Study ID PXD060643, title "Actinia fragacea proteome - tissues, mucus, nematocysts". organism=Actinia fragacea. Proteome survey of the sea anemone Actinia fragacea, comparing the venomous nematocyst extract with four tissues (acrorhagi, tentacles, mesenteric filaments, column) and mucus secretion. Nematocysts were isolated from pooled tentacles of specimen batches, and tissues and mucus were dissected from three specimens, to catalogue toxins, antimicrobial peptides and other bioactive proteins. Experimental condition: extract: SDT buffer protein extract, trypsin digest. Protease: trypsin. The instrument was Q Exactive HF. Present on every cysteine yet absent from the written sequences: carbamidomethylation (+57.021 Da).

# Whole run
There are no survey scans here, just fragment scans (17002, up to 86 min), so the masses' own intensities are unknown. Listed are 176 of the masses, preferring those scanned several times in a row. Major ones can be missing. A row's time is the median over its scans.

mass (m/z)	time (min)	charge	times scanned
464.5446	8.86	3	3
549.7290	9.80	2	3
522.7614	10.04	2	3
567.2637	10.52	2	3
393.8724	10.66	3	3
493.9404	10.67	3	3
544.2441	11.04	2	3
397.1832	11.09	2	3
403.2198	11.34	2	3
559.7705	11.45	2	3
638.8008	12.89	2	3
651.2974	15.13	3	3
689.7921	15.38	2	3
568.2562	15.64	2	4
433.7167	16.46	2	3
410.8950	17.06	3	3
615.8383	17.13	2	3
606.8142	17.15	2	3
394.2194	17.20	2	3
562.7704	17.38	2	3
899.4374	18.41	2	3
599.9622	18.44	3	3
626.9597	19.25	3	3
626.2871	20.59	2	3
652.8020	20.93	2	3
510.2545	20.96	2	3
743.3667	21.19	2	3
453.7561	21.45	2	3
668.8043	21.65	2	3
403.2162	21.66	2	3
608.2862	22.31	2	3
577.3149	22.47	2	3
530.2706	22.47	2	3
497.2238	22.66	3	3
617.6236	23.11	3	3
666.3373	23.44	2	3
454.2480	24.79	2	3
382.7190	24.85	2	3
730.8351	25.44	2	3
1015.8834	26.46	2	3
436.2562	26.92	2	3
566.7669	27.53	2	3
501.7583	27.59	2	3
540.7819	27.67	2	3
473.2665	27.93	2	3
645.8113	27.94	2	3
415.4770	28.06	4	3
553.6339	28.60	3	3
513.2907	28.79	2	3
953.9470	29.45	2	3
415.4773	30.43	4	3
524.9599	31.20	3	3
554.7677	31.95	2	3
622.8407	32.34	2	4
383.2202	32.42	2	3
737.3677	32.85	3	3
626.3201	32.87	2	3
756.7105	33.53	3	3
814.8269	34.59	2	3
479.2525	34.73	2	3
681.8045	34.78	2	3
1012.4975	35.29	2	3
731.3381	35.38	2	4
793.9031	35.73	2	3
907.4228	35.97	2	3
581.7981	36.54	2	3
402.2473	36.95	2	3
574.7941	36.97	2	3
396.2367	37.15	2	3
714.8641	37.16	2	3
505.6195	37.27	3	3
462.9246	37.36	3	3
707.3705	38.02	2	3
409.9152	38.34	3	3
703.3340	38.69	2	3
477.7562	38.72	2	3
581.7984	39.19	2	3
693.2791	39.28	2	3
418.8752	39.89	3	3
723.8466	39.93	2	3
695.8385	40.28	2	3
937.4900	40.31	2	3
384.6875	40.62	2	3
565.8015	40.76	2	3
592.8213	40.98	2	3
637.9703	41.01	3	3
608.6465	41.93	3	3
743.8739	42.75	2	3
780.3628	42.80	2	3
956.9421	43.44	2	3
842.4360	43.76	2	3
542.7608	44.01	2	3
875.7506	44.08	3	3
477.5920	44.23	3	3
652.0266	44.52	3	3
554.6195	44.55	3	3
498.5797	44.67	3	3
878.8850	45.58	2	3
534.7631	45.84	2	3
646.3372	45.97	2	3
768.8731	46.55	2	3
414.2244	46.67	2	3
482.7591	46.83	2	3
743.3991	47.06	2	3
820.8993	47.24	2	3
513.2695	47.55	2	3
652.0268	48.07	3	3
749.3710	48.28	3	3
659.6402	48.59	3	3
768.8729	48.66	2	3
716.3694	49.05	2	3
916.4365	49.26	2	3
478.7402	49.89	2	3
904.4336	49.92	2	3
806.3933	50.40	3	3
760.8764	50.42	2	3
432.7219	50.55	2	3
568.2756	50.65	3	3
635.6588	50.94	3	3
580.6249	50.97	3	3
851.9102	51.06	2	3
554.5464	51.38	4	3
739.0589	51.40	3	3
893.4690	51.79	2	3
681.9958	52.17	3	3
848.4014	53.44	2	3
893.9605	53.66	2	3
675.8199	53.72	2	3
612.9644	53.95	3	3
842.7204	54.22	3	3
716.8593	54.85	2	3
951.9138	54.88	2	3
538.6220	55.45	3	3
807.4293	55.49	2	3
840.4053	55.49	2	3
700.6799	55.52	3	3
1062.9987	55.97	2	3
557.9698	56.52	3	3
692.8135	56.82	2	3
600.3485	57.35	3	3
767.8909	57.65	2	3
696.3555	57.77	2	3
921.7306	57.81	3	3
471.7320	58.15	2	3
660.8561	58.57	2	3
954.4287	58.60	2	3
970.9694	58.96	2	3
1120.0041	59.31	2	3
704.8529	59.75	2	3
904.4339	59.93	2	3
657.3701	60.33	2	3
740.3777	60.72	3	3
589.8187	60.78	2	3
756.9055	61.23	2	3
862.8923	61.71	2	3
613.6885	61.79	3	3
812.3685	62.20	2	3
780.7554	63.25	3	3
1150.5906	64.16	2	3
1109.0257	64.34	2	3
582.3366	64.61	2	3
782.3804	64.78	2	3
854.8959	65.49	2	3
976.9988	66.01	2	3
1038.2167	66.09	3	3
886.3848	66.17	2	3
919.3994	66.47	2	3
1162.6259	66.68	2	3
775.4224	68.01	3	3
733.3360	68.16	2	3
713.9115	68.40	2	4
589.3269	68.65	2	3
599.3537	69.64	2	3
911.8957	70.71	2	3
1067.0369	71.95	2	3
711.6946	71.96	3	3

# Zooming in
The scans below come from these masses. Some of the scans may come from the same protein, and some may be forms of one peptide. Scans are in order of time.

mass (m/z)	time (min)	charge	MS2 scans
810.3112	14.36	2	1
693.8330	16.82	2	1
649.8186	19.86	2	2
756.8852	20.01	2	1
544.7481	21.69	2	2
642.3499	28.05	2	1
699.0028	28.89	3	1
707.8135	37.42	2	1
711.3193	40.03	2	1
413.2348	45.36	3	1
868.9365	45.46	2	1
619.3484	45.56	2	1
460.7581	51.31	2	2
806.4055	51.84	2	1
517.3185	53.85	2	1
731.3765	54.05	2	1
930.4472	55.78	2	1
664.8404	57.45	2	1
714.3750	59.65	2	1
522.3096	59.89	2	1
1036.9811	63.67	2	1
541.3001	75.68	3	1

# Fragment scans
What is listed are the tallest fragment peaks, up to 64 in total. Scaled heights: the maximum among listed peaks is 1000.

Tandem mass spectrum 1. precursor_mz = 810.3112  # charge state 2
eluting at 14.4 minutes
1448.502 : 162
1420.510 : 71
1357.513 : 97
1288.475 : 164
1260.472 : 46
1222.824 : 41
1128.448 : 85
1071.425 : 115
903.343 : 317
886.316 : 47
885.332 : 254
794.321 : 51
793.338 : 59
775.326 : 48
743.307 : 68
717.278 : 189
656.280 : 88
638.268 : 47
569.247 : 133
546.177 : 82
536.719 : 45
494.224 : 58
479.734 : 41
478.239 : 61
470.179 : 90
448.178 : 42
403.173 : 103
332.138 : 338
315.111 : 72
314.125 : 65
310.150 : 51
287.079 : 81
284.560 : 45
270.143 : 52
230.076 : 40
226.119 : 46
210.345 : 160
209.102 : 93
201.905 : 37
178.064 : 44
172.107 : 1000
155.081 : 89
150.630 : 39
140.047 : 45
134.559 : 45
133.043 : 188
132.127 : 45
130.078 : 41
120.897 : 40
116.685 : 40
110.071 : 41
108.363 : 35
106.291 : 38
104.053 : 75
Suggested sequence: unknown

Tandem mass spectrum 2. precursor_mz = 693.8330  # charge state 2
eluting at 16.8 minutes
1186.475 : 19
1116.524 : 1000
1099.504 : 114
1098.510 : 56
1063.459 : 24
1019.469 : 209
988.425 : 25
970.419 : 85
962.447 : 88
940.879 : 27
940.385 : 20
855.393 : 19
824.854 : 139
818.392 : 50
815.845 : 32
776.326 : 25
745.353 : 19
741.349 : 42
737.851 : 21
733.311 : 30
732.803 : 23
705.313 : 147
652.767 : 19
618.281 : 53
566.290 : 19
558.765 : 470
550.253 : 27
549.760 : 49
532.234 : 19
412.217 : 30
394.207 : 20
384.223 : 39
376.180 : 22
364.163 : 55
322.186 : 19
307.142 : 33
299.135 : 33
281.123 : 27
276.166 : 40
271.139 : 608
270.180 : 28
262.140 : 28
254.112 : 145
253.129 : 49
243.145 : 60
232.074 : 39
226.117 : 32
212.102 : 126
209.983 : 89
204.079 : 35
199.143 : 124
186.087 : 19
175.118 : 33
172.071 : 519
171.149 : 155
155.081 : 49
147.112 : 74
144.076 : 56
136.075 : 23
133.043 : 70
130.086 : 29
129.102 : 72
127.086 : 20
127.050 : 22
Suggested sequence: NGVPGGSLSNQNDK (0.99)
Assignments:
internal-PG-CO 127.086
y1-H2O 129.102
y1-NH3 130.086
a2 144.076
y1 147.112
internal-PG 155.081
b2 172.071
internal-PGG 212.102
a3 243.145
b3-H2O 253.129
b3-NH3 254.112
y2 262.140
b3 271.139
internal-PGGS 299.135
y3 376.180
internal-PGGSL 412.217
y11-H2O^2 549.760
y11-NH3^2 550.253
y11^2 558.765
y5 618.281
y6 705.313
y7 818.392
y9 962.447
y10 1019.469
y11-H2O 1098.510
y11-NH3 1099.504
y11 1116.524

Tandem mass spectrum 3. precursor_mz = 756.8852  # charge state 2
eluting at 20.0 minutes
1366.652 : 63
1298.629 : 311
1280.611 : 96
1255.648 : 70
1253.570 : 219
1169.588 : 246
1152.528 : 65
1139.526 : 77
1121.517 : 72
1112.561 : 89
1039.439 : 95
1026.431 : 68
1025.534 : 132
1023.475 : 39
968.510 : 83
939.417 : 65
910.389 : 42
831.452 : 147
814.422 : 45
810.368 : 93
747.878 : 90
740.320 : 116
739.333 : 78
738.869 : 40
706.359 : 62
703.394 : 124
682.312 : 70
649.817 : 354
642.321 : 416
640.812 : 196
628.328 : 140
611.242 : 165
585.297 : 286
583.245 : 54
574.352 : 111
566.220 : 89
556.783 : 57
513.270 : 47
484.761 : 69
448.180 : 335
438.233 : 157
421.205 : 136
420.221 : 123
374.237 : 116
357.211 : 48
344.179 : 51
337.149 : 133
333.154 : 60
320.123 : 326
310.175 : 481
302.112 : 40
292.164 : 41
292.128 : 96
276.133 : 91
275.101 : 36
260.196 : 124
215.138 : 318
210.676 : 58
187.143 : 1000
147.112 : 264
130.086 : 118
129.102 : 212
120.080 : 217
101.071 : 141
Suggested sequence: TIEGSGHQESLNIK (0.99)
Assignments:
imm Q 101.071
y1-H2O 129.102
y1-NH3 130.086
y1 147.112
a2 187.143
b2 215.138
y2 260.196
b3 344.179
y3-NH3 357.211
y3 374.237
y8^2 484.761
y9^2 513.270
y10^2 556.783
y5 574.352
y11^2 585.297
y12-H2O^2 640.812
y12^2 649.817
b7 682.312
y6 703.394
y13^2 706.359
precursor-H2O^2 747.878
b8 810.368
y7-NH3 814.422
y7 831.452
b9 939.417
y8 968.510
y9 1025.534
y10 1112.561
b11-H2O 1121.517
b11 1139.526
y11 1169.588
b12 1253.570
y12-H2O 1280.611
y12 1298.629
b13 1366.652

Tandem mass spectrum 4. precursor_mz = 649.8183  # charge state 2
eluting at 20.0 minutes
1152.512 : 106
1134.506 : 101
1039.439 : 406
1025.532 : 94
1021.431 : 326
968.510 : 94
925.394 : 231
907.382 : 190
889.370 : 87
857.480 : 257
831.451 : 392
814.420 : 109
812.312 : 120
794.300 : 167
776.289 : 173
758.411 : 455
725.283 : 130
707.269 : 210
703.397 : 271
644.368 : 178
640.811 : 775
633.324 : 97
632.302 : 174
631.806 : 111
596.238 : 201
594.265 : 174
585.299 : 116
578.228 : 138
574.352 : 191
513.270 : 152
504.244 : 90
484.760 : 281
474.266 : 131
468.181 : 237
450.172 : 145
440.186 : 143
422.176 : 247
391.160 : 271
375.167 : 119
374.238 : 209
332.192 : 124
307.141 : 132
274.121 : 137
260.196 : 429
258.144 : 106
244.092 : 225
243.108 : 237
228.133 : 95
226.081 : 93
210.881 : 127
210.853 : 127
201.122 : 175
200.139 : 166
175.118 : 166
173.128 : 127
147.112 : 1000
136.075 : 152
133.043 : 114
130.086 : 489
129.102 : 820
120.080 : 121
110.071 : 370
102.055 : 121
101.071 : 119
Against scan 3, this peptide measures about 214.13 Da lighter. Shared peaks include scan 3's y5, y6, y7, y8, y8^2, y9, y9^2 and y11^2. Moved by the same mass: that scan's b7 to 468.181 (b5 here), b8 to 596.238 (b6 here), b9 to 725.283 (b7 here), b11 to 925.394 (b9 here), b12 to 1039.439 (b10 here).
Suggested sequence: EGSGHQESLNIK (0.99)
Assignments:
imm Q 101.071
a1 102.055
imm H 110.071
y1-H2O 129.102
y1-NH3 130.086
y1 147.112
internal-SL-CO 173.128
internal-LN-CO 200.139
internal-SL 201.122
internal-LN 228.133
y2 260.196
y3 374.238
a5 440.186
b5-H2O 450.172
b5 468.181
y8^2 484.760
y9^2 513.270
y5 574.352
b6-H2O 578.228
y11^2 585.299
b6 596.238
precursor-H2O^2 640.811
y6 703.397
b7-H2O 707.269
b7 725.283
b8-H2O 794.300
b8 812.312
y7-NH3 814.420
y7 831.451
b9-H2O 907.382
b9 925.394
y8 968.510
b10-H2O 1021.431
y9 1025.532
b10 1039.439
b11-H2O 1134.506
b11 1152.512

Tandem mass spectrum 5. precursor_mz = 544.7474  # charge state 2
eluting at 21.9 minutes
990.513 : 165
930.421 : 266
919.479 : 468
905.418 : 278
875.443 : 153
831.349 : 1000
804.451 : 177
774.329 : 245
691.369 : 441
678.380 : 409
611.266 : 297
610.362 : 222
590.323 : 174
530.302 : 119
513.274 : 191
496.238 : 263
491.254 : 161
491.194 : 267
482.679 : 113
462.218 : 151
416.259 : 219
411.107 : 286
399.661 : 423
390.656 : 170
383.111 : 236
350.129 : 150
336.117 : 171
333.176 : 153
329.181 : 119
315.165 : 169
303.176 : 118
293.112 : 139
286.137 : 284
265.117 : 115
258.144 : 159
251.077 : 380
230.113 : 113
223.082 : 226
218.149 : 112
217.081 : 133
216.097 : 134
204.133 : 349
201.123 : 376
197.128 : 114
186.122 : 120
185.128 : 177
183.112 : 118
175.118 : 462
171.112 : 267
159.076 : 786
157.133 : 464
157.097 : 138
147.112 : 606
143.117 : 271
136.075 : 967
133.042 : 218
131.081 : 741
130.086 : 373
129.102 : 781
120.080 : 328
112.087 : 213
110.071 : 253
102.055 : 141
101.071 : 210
Suggested sequence: SAVGYDYEGK (0.99)
Assignments:
imm E 102.055
y1-H2O 129.102
y1-NH3 130.086
a2 131.081
imm Y 136.075
y1 147.112
b2 159.076
y2-H2O 186.122
y2 204.133
b3 258.144
b4 315.165
y3 333.176
internal-GYD 336.117
y4 496.238
y5 611.266
y6 774.329
y7 831.349
y8 930.421

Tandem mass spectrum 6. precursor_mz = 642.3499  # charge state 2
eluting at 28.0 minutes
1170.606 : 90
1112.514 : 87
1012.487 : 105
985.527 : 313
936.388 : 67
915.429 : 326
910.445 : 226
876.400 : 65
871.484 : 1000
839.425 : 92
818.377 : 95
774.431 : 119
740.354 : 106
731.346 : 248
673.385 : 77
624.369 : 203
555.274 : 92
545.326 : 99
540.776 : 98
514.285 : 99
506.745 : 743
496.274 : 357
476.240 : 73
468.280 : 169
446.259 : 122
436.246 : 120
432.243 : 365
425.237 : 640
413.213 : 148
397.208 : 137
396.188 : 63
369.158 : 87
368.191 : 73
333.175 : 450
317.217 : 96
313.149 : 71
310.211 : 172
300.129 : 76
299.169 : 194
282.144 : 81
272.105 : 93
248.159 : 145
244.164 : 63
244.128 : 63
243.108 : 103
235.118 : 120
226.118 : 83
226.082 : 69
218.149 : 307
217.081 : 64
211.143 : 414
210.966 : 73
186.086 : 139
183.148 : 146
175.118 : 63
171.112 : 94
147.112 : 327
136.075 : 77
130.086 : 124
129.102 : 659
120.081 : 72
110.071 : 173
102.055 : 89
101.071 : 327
Suggested sequence: LGQNPTNIEVAK (0.99)
Assignments:
imm Q 101.071
imm E 102.055
y1-H2O 129.102
y1-NH3 130.086
y1 147.112
b2 171.112
y2 218.149
b3-NH3 282.144
b3 299.169
internal-GQN 300.129
internal-NPT 313.149
y3 317.217
b4-NH3 396.188
b4 413.213
y8^2 436.246
y4 446.259
internal-PTNIE 555.274
y6 673.385
y7 774.431
y8 871.484
y9 985.527
y11 1170.606

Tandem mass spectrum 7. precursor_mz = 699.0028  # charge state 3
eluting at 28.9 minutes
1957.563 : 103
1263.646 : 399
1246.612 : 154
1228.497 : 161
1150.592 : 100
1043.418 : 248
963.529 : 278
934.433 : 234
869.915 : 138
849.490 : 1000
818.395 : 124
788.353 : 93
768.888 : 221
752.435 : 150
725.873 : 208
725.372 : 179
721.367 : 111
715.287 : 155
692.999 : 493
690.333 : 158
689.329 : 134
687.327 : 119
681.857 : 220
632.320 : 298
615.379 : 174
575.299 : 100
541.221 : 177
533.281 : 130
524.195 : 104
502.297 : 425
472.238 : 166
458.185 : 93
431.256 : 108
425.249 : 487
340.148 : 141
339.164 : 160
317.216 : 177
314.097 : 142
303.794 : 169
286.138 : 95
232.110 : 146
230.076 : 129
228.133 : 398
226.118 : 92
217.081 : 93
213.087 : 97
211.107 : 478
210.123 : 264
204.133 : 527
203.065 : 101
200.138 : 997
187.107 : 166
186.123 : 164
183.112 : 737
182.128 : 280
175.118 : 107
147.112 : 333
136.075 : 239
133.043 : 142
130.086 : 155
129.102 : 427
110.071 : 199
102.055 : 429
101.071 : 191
Suggested sequence: QVESDSSVNDANPHIANIGK (0.90)
Assignments:
a1 101.071
imm E 102.055
imm H 110.071
y1-H2O 129.102
y1-NH3 130.086
y1 147.112
y2-H2O 186.123
y2-NH3 187.107
a2 200.138
internal-SD 203.065
y2 204.133
b2-H2O 210.123
b2-NH3 211.107
internal-ES 217.081
b2 228.133
internal-ND 230.076
y3 317.216
b3-H2O 339.164
b3-NH3 340.148
y8^2 425.249
y4 431.256
y5 502.297
internal-PHIAN 533.281
b5-H2O 541.221
y11^2 575.299
y6 615.379
y12^2 632.320
y13^2 681.857
precursor-H2O^3 692.999
b7-H2O 715.287
y14^2 725.372
y14^2 isotope 725.873
y7 752.435
y15^2 768.888
b15-H2O^2 788.353
y8 849.490
y17^2 869.915
y18^2 934.433
y9 963.529
b10-H2O 1043.418
b12-H2O 1228.497
y12-NH3 1246.612
y12 1263.646

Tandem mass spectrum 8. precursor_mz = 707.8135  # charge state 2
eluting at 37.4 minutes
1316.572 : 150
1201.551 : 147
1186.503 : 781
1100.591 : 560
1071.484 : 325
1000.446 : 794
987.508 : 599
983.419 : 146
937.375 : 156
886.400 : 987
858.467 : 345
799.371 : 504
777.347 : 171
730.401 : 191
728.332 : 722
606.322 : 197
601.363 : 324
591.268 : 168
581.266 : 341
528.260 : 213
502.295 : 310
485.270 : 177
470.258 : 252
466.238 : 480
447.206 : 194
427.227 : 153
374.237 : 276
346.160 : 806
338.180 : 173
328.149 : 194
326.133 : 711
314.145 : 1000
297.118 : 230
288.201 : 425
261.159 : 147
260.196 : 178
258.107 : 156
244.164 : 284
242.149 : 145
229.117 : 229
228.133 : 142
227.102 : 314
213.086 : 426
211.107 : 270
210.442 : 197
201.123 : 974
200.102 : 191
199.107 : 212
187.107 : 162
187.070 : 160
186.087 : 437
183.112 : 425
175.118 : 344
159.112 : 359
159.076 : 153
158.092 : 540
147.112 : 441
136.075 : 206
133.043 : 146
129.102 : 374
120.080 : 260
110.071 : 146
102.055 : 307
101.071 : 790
Suggested sequence: EVDANSAFDQYR (0.99)
Assignments:
imm Q 101.071
a1 102.055
imm F 120.080
imm Y 136.075
y1-NH3 158.092
internal-SA 159.076
y1 175.118
internal-AN 186.087
internal-DA 187.070
a2 201.123
b2-H2O 211.107
b2 229.117
b3-H2O 326.133
y2 338.180
y3 466.238
y4 581.266
y5 728.332
y6 799.371
y7 886.400
y8-NH3 983.419
y8 1000.446
y9 1071.484
y10 1186.503

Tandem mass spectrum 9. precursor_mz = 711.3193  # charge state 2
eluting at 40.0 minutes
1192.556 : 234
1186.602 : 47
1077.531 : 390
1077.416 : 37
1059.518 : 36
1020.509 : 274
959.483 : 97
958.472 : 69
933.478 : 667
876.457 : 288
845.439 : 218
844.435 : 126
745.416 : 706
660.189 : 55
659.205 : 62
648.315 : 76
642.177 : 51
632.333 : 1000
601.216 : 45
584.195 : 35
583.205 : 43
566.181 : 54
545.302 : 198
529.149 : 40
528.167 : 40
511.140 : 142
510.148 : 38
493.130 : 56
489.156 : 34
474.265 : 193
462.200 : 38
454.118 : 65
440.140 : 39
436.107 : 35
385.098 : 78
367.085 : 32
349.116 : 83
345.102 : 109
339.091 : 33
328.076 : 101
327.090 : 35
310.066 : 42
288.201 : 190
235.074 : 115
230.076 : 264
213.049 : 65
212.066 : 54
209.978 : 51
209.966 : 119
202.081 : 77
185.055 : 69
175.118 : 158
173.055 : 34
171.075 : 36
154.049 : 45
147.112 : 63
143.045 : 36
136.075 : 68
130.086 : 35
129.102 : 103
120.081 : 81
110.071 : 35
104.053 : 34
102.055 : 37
Suggested sequence: DNDGSGMISAGELR (0.99)
Assignments:
imm E 102.055
imm M 104.053
internal-DG 173.055
y1 175.118
a2 202.081
b2-H2O 212.066
b2-NH3 213.049
b2 230.076
y2 288.201
b3-H2O 327.090
b3-NH3 328.076
b3 345.102
b4-NH3 385.098
y4 474.265
b5 489.156
b6-H2O 528.167
b6-NH3 529.149
y5 545.302
y6 632.333
b7-H2O 659.205
b7-NH3 660.189
y7 745.416
y8 876.457
y9 933.478
y10 1020.509
y11-H2O 1059.518
y11 1077.531
y12 1192.556

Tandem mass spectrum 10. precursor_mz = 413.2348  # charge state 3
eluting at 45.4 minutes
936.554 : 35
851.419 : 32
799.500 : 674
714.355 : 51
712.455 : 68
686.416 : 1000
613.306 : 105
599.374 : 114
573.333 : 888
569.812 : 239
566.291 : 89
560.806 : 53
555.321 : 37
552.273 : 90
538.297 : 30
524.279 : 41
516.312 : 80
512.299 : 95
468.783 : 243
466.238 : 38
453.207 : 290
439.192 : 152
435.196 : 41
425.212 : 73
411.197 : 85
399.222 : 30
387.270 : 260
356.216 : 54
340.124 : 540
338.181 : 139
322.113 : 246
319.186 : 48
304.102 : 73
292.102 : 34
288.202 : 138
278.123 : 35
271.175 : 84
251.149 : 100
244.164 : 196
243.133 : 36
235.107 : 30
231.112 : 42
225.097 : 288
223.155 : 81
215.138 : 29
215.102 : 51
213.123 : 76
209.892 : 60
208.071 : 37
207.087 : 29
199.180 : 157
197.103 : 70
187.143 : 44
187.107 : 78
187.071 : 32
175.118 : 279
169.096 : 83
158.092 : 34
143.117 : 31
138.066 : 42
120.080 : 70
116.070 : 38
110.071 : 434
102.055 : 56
Suggested sequence: VDSHLLGEVLR (0.99)
Assignments:
imm E 102.055
imm H 110.071
y1-NH3 158.092
y1 175.118
internal-GE 187.071
a2 187.107
internal-SH-CO 197.103
internal-SH-H2O 207.087
b2 215.102
internal-HL-CO 223.155
internal-SH 225.097
internal-HL 251.149
y2-NH3 271.175
y2 288.202
internal-DSH-H2O 322.113
internal-SHL 338.181
internal-DSH 340.124
y3 387.270
internal-LGEV 399.222
a4 411.197
b4 439.192
internal-DSHL 453.207
y8^2 468.783
y9^2 512.299
y4 516.312
a5 524.279
b5 552.273
y5-H2O 555.321
y10-H2O^2 560.806
y10^2 569.812
y5 573.333
y6 686.416
y7 799.500
b8 851.419
y8 936.554

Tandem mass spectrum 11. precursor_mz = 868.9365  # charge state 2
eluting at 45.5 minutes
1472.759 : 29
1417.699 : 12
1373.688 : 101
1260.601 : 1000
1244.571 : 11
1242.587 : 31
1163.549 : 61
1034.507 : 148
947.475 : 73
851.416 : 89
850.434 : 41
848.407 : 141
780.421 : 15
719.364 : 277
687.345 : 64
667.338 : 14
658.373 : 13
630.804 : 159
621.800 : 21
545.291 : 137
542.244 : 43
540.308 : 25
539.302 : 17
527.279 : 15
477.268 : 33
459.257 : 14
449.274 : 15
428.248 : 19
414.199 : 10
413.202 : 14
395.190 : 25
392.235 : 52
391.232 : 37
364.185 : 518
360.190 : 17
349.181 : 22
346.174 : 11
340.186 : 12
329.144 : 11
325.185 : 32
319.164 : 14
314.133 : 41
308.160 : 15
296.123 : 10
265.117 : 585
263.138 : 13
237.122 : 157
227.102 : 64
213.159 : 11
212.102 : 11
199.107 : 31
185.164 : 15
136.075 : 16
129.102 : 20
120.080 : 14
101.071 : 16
Suggested sequence: TYVLPESVEPSSVSSR (0.99)
Assignments:
imm Y 136.075
internal-VL-CO 185.164
internal-PE-CO 199.107
internal-VL 213.159
internal-PE 227.102
a2 237.122
internal-YV 263.138
b2 265.117
internal-PES-H2O 296.123
internal-PES 314.133
internal-LPE 340.186
b3-H2O 346.174
y3 349.181
b3 364.185
internal-PESV 413.202
a4 449.274
b4-H2O 459.257
b4 477.268
internal-PESVE 542.244
y12-H2O^2 621.800
y12^2 630.804
y13^2 687.345
y7 719.364
y8 848.407
y9 947.475
y10 1034.507
y11 1163.549
y12-H2O 1242.587
y12 1260.601
y13 1373.688
y14 1472.759

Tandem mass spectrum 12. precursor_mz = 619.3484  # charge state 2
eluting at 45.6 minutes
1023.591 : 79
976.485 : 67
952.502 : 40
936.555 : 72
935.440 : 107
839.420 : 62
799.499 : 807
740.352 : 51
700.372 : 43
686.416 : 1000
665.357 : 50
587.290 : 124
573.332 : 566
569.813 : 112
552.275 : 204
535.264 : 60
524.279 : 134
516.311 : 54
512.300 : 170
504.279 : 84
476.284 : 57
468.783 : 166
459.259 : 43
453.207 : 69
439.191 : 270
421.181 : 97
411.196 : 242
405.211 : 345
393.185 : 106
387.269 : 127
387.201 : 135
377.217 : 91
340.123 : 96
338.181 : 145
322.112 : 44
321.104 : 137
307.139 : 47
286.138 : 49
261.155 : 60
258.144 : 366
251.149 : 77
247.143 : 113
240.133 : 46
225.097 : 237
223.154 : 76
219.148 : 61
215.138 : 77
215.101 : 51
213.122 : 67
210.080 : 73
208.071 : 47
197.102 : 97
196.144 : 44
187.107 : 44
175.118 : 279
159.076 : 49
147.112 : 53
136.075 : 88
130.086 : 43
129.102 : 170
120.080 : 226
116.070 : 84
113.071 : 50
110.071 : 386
Same neutral mass as scan 10, at another charge and at about the same time. The peaks in common include scan 10's y4, y5, y6, y7, y8, y8^2, y9^2 and y10^2.
Suggested sequence: VDSHLLGEVLR (0.99)
Assignments:
imm H 110.071
y1 175.118
a2 187.107
internal-SH-CO 197.102
b2 215.101
internal-HL-CO 223.154
internal-SH 225.097
internal-HL 251.149
internal-GEV 286.138
internal-DSH-H2O 322.112
internal-SHL 338.181
internal-DSH 340.123
y3 387.269
a4 411.196
b4-H2O 421.181
b4 439.191
internal-DSHL 453.207
y8^2 468.783
y9^2 512.300
y4 516.311
a5 524.279
b5 552.275
y10^2 569.813
y5 573.332
b6 665.357
y6 686.416
y7 799.499
y8 936.555
y9 1023.591

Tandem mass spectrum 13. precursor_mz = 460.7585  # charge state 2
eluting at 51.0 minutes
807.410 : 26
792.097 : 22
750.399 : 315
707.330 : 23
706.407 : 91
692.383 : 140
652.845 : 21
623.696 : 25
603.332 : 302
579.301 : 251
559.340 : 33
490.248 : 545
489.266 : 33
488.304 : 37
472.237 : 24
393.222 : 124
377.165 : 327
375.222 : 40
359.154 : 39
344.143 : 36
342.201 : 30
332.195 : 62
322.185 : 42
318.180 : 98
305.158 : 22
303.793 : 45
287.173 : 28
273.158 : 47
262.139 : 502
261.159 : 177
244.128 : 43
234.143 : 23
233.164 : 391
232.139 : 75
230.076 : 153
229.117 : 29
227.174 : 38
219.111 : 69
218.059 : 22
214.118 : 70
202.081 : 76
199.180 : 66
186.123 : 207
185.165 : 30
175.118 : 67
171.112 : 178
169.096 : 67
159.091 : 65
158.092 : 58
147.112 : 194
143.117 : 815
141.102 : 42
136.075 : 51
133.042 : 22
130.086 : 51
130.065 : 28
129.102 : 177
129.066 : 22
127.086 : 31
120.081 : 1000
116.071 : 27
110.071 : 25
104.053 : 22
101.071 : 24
Suggested sequence: GLFIIDDK (0.80); or LGFILDDK (0.10)
Another sequence also explains some of the peaks.
Assignments for the leading candidate:
imm F 120.081
y1-H2O 129.102
y1-NH3 130.086
a2 143.117
y1 147.112
b2 171.112
internal-II-CO 199.180
internal-II 227.174
internal-ID 229.117
internal-LF-CO 233.164
y2-H2O 244.128
internal-LF 261.159
y2 262.139
b3 318.180
internal-IID 342.201
internal-IDD 344.143
y3-H2O 359.154
y3 377.165
y4-H2O 472.237
internal-FIID 489.266
y4 490.248
y5 603.332
y6 750.399

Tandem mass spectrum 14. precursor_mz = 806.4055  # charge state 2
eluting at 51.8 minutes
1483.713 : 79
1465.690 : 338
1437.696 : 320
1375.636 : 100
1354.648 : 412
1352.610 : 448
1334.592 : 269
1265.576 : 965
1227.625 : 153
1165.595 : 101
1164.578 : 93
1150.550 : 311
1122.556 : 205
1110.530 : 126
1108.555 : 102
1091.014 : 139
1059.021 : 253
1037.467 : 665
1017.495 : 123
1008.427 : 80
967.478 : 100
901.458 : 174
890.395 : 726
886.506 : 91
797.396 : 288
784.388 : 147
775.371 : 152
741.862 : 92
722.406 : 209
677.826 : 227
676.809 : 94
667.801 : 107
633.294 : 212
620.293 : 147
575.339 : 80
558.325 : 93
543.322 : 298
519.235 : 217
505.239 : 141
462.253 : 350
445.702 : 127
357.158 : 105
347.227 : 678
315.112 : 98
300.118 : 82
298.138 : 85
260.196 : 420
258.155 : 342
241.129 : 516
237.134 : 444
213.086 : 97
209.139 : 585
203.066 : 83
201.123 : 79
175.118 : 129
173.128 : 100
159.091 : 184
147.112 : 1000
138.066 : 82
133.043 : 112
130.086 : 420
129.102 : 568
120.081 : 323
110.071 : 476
Suggested sequence: TRPFGSEDFIDSLK (0.99)
Assignments:
imm F 120.081
y1-H2O 129.102
y1-NH3 130.086
y1 147.112
internal-SL-CO 173.128
internal-SL 201.123
internal-DS 203.066
b2-NH3 241.129
b2 258.155
y2 260.196
y3 347.227
b8^2 445.702
y4 462.253
b9^2 519.235
y5 575.339
y11-H2O^2 620.293
b11^2 633.294
b12-H2O^2 667.801
b12^2 676.809
y12^2 677.826
y6 722.406
b7 775.371
precursor-H2O^2 797.396
b8 890.395
b9 1037.467
y10 1110.530
a10 1122.556
b10 1150.550
b11 1265.576
b12-H2O 1334.592
b12 1352.610
y12 1354.648
a13 1437.696
b13 1465.690

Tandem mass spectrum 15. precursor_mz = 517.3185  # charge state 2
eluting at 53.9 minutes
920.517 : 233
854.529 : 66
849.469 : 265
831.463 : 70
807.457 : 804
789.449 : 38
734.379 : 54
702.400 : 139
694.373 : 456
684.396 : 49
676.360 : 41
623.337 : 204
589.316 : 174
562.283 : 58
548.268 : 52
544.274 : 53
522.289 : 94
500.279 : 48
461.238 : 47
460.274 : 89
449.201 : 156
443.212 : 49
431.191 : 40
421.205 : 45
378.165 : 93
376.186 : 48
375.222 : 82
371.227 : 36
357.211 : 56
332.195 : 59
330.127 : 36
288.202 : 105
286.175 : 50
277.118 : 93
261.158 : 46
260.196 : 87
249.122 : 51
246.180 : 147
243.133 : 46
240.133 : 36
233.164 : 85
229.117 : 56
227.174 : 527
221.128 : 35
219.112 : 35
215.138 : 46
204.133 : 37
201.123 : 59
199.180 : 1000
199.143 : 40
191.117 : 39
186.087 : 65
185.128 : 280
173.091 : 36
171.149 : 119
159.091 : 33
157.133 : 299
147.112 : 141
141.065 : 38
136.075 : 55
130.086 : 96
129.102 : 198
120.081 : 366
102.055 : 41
Suggested sequence: ILIATFEVK (0.99)
Assignments:
imm E 102.055
imm F 120.081
y1-H2O 129.102
y1-NH3 130.086
y1 147.112
internal-AT 173.091
a2 199.180
internal-EV-CO 201.123
internal-TF-CO 221.128
b2 227.174
internal-EV 229.117
y2 246.180
internal-TF 249.122
internal-FE 277.118
internal-IAT 286.175
y3-H2O 357.211
y3 375.222
internal-FEV 376.186
internal-TFE 378.165
internal-ATFE 449.201
y4 522.289
y5 623.337
y6-H2O 676.360
y6 694.373
y7-H2O 789.449
y7 807.457
Probably co-isolated: IAFLEAELK (2+), giving b2 185.128, y2 260.196, b3 332.195, y4 460.274, y5 589.316, y6 702.400, y7 849.469

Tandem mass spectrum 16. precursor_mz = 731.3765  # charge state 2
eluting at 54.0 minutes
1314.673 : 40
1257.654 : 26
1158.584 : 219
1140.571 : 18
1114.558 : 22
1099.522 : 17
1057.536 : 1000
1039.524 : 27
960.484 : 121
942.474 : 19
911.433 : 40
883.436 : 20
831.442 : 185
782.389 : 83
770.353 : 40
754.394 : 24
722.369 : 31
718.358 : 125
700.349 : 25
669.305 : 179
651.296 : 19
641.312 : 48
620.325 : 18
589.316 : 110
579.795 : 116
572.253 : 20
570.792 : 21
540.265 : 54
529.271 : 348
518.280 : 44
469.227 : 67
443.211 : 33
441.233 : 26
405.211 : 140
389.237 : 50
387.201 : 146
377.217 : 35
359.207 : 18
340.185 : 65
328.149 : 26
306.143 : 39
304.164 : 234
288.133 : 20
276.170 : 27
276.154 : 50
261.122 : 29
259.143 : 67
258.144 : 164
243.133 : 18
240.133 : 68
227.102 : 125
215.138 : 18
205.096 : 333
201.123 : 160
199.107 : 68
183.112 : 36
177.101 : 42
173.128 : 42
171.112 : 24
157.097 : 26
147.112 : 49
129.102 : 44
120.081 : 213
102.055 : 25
Suggested sequence: FGVTPEIEAEIEK (0.99)
Assignments:
imm E 102.055
imm F 120.081
y1-H2O 129.102
y1 147.112
internal-GV 157.097
internal-TP-CO 171.112
internal-VT-CO 173.128
a2 177.101
internal-VT-H2O 183.112
internal-TP 199.107
internal-VT 201.123
b2 205.096
internal-EI-CO 215.138
internal-PE 227.102
internal-EI 243.133
y2-H2O 258.144
y2 276.154
a3 276.170
b3 304.164
internal-TPE 328.149
internal-PEI 340.185
a4 377.217
b4-H2O 387.201
y3 389.237
b4 405.211
internal-TPEI 441.233
internal-EIEA 443.211
internal-PEIE 469.227
y4 518.280
y9^2 529.271
internal-PEIEA 540.265
y10-H2O^2 570.792
y10^2 579.795
y5 589.316
y11-H2O^2 620.325
internal-PEIEAE 669.305
y6-H2O 700.349
y6 718.358
precursor-H2O^2 722.369
y7 831.442
y8-H2O 942.474
y8 960.484
y9-H2O 1039.524
y9 1057.536
y10-H2O 1140.571
y10 1158.584
y11 1257.654
y12 1314.673

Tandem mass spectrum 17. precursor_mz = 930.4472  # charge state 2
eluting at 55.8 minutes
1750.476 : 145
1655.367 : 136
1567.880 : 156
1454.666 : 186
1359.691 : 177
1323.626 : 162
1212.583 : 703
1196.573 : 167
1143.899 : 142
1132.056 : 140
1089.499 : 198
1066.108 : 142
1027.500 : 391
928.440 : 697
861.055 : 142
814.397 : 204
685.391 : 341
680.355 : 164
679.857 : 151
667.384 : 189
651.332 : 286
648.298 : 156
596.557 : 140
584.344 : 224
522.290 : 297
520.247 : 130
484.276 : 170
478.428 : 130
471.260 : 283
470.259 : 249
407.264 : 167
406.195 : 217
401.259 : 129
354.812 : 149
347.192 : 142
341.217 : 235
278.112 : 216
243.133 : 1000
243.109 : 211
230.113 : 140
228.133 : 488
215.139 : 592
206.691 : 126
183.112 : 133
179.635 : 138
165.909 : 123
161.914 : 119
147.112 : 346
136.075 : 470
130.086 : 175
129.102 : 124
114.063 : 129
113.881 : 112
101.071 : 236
Suggested sequence: IEYNQGQVNYEDFIK (0.99)
Assignments:
imm Q 101.071
y1-H2O 129.102
y1-NH3 130.086
imm Y 136.075
y1 147.112
a2 215.139
internal-QV 228.133
internal-NQ 243.109
b2 243.133
internal-YN 278.112
b3 406.195
y3 407.264
y4 522.290
b5 648.298
y5 651.332
y6 814.397
y7 928.440
y8 1027.500
y10 1212.583
y11-NH3 1323.626

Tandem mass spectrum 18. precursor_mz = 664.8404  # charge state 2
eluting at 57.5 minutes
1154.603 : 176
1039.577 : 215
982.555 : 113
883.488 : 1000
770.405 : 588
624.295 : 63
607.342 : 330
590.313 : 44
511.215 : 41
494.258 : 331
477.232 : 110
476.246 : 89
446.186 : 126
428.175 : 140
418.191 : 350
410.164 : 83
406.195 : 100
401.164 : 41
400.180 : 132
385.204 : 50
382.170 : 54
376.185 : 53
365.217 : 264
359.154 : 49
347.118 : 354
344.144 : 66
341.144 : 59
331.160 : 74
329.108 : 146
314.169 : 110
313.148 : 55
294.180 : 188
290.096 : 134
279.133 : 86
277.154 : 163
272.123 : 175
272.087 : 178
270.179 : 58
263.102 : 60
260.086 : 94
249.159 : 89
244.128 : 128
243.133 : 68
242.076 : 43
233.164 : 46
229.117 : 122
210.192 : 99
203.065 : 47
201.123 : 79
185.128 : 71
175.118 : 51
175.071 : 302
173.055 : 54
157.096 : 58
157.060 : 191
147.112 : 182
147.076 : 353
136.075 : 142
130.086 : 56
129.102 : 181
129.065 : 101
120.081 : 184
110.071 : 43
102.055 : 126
Suggested sequence: SSDGVLYIEAFK (0.99)
Assignments:
imm E 102.055
imm F 120.081
y1-H2O 129.102
y1-NH3 130.086
imm Y 136.075
a2 147.076
y1 147.112
b2-H2O 157.060
internal-GV 157.096
internal-DG 173.055
b2 175.071
internal-SD 203.065
internal-SDG-H2O 242.076
internal-IE 243.133
internal-SDG 260.086
internal-GVL 270.179
b3-H2O 272.087
internal-DGV 272.123
y2-NH3 277.154
b3 290.096
y2 294.180
internal-IEA 314.169
b4-H2O 329.108
b4 347.118
internal-SDGV 359.154
y3 365.217
internal-DGVL 385.204
internal-YIE 406.195
a5 418.191
b5-H2O 428.175
b5 446.186
y4-H2O 476.246
y4-NH3 477.232
y4 494.258
y5-NH3 590.313
y5 607.342
y6 770.405
y7 883.488
y8 982.555
y9 1039.577
y10 1154.603

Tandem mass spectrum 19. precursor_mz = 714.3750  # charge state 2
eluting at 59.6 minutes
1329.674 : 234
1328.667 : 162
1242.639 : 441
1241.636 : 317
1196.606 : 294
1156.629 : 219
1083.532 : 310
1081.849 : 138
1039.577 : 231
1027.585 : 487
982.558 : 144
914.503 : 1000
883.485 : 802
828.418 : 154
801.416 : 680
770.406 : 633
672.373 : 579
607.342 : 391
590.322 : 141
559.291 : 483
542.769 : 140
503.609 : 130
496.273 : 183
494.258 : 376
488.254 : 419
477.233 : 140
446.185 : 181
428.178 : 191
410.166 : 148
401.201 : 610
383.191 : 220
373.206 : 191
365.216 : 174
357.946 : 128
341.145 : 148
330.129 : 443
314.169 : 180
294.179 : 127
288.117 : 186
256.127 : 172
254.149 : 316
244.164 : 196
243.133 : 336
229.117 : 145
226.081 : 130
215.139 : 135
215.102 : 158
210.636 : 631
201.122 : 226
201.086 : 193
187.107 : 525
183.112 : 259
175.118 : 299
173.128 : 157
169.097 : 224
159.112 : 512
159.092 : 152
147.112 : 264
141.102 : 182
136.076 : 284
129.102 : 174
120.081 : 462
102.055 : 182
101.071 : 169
Compared with scan 18, the neutral mass is about 99.07 Da heavier. The peaks in common include scan 18's y2, y3, y4, y5, y6, y7, y8 and y9. Moved by the same mass: that scan's b4 to 446.185 (b5 here).
Suggested sequence: VSSDGVLYIEAFK (0.99)
Assignments:
imm E 102.055
imm F 120.081
y1-H2O 129.102
imm Y 136.076
y1 147.112
a2 159.112
b2-H2O 169.097
b2 187.107
b3-H2O 256.127
y2 294.179
internal-IEA 314.169
y3 365.216
b5-H2O 428.178
b5 446.185
y4-NH3 477.233
y4 494.258
y5 607.342
y6 770.406
y7 883.485
y8 982.558
y9 1039.577
y11 1241.636
y11 isotope 1242.639
y12 1328.667
y12 isotope 1329.674

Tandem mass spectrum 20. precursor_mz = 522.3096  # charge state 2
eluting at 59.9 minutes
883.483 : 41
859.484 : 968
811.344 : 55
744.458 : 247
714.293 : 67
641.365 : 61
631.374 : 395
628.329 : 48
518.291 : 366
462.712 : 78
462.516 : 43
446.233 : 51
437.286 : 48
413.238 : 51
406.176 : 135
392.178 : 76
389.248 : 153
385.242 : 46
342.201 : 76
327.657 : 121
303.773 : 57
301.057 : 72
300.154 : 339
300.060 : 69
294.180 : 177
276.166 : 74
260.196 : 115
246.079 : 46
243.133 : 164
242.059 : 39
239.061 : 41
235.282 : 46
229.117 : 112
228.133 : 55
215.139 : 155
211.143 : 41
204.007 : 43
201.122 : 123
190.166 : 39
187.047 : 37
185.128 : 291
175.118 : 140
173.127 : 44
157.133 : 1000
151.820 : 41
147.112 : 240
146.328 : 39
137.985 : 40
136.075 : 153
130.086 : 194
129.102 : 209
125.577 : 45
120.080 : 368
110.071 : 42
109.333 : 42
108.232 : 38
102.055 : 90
Suggested sequence: LADIIIETR (0.98)
Assignments:
imm E 102.055
a2 157.133
y1 175.118
b2 185.128
internal-DI-CO 201.122
internal-IE-CO 215.139
internal-DI 229.117
internal-IE 243.133
y2 276.166
b3 300.154
internal-DII 342.201
a4 385.242
b4 413.238
y4 518.291
y5 631.374
y6 744.458
y7 859.484

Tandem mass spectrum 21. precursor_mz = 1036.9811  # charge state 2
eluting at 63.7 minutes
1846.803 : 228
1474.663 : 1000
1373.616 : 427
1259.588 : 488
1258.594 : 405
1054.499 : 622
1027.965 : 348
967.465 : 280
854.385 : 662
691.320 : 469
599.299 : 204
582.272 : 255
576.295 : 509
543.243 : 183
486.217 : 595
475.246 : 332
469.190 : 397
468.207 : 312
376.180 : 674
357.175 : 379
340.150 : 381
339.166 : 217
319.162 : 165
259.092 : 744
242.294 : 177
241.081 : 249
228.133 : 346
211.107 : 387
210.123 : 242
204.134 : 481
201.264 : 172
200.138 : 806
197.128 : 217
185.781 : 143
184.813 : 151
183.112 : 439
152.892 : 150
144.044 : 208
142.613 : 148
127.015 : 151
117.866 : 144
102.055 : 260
Suggested sequence: QVEEITDGFSLYDTVGDGK (0.90)
Assignments:
imm E 102.055
a2 200.138
y2 204.134
b2-H2O 210.123
b2-NH3 211.107
b2 228.133
internal-EE-H2O 241.081
internal-EE 259.092
y3 319.162
b3-H2O 339.166
b3-NH3 340.150
b3 357.175
y4 376.180
b4-H2O 468.207
b4-NH3 469.190
y5 475.246
b4 486.217
y6 576.295
b5-NH3 582.272
b5 599.299
y7 691.320
y8 854.385
y9 967.465
y10 1054.499
y12 1258.594
y12 isotope 1259.588
y13 1373.616
y14 1474.663

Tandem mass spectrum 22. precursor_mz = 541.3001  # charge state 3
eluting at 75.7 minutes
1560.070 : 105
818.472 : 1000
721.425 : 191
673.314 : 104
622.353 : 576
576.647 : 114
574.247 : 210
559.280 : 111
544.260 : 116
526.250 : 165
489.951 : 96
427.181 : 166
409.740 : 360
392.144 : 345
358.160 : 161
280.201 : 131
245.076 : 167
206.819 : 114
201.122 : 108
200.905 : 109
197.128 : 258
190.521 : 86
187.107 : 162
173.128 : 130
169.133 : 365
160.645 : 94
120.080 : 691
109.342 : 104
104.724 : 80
Suggested sequence: VSIDEFLPVFQSLK (0.90)
Assignments:
imm F 120.080
internal-PV-CO 169.133
internal-SI-CO 173.128
b2 187.107
internal-PV 197.128
internal-SI 201.122
internal-DE 245.076
internal-IDE 358.160
internal-DEF 392.144
y7^2 409.740
b5-H2O 526.250
b5 544.260
y5 622.353
b6-H2O 673.314
y6 721.425
y7 818.472

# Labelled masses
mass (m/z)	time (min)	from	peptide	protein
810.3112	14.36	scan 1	not assigned	-
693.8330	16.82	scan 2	NGVPGGSLSNQNDK	Carboxypeptidase Q (A0A6P8H8F7)
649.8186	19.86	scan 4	EGSGHQESLNIK	Src substrate cortactin-like (A0A6P8HNF6)
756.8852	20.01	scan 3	TIEGSGHQESLNIK	Src substrate cortactin-like (A0A6P8HNF6)
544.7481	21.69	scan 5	SAVGYDYEGK	Src substrate cortactin-like (A0A6P8HNF6)
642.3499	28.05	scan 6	LGQNPTNIEVAK	Myosin-2 essential light chain-like (A0A6P8HLU3)
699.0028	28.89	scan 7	QVESDSSVNDANPHIANIGK	F-actin-capping protein subunit beta (A0A6P8IPY4)
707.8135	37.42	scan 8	EVDANSAFDQYR	F-actin-capping protein subunit beta (A0A6P8IPY4)
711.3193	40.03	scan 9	DNDGSGMISAGELR	Myosin-2 essential light chain-like (A0A6P8HLU3)
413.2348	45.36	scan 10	VDSHLLGEVLR	Myosin-2 essential light chain-like (A0A6P8HLU3)
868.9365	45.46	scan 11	TYVLPESVEPSSVSSR	Heat shock protein beta-6-like (A0A6P8IQR8)
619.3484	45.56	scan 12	VDSHLLGEVLR	Myosin-2 essential light chain-like (A0A6P8HLU3)
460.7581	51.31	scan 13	GLFIIDDK (uncertain)	-
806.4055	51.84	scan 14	TRPFGSEDFIDSLK	Myosin-2 essential light chain-like (A0A6P8HLU3)
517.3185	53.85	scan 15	ILIATFEVK	Heat shock protein beta-6-like (A0A6P8IQR8)
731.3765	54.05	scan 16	FGVTPEIEAEIEK	ATP synthase-coupling factor 6, mitochondrial-like (A0A6P8HWS3)
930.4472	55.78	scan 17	IEYNQGQVNYEDFIK	Myosin-2 essential light chain-like (A0A6P8HLU3)
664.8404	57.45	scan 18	SSDGVLYIEAFK	Heat shock protein beta-6-like (A0A6P8IQR8)
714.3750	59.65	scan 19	VSSDGVLYIEAFK	Heat shock protein beta-6-like (A0A6P8IQR8)
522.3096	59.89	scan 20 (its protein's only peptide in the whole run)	LADIIIETR	Homeobox protein OTX-like (A0A6P8HD73) (rests on one peptide)
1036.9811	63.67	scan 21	QVEEITDGFSLYDTVGDGK	Myosin-2 essential light chain-like (A0A6P8HLU3)
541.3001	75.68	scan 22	VSIDEFLPVFQSLK	Myosin-2 essential light chain-like (A0A6P8HLU3)

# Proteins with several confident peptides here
- Scans 3, 4 and 5: 3 peptides of Src substrate cortactin-like (LOC116293864, A0A6P8HNF6, Actinia tenebrosa). These scans cover residues 43-56 and 135-144 of its 534 residues.
- Scans 6, 9, 10, 12, 14, 17, 21 and 22: 7 peptides of Myosin-2 essential light chain-like (LOC116290646, A0A6P8HLU3, Actinia tenebrosa). These scans cover residues 9-38, 40-51, 64-77, 80-93, 96-109 and 131-145 of its 150 residues.
- Scans 7 and 8: 2 peptides of F-actin-capping protein subunit beta (LOC116303685, A0A6P8IPY4, Actinia tenebrosa). These scans cover residues 109-120 and 208-227 of its 283 residues.
- Scans 11, 15, 18 and 19: 4 peptides of Heat shock protein beta-6-like (LOC116303826, A0A6P8IQR8, Actinia tenebrosa). These scans cover residues 6-14 and 52-80 of its 198 residues.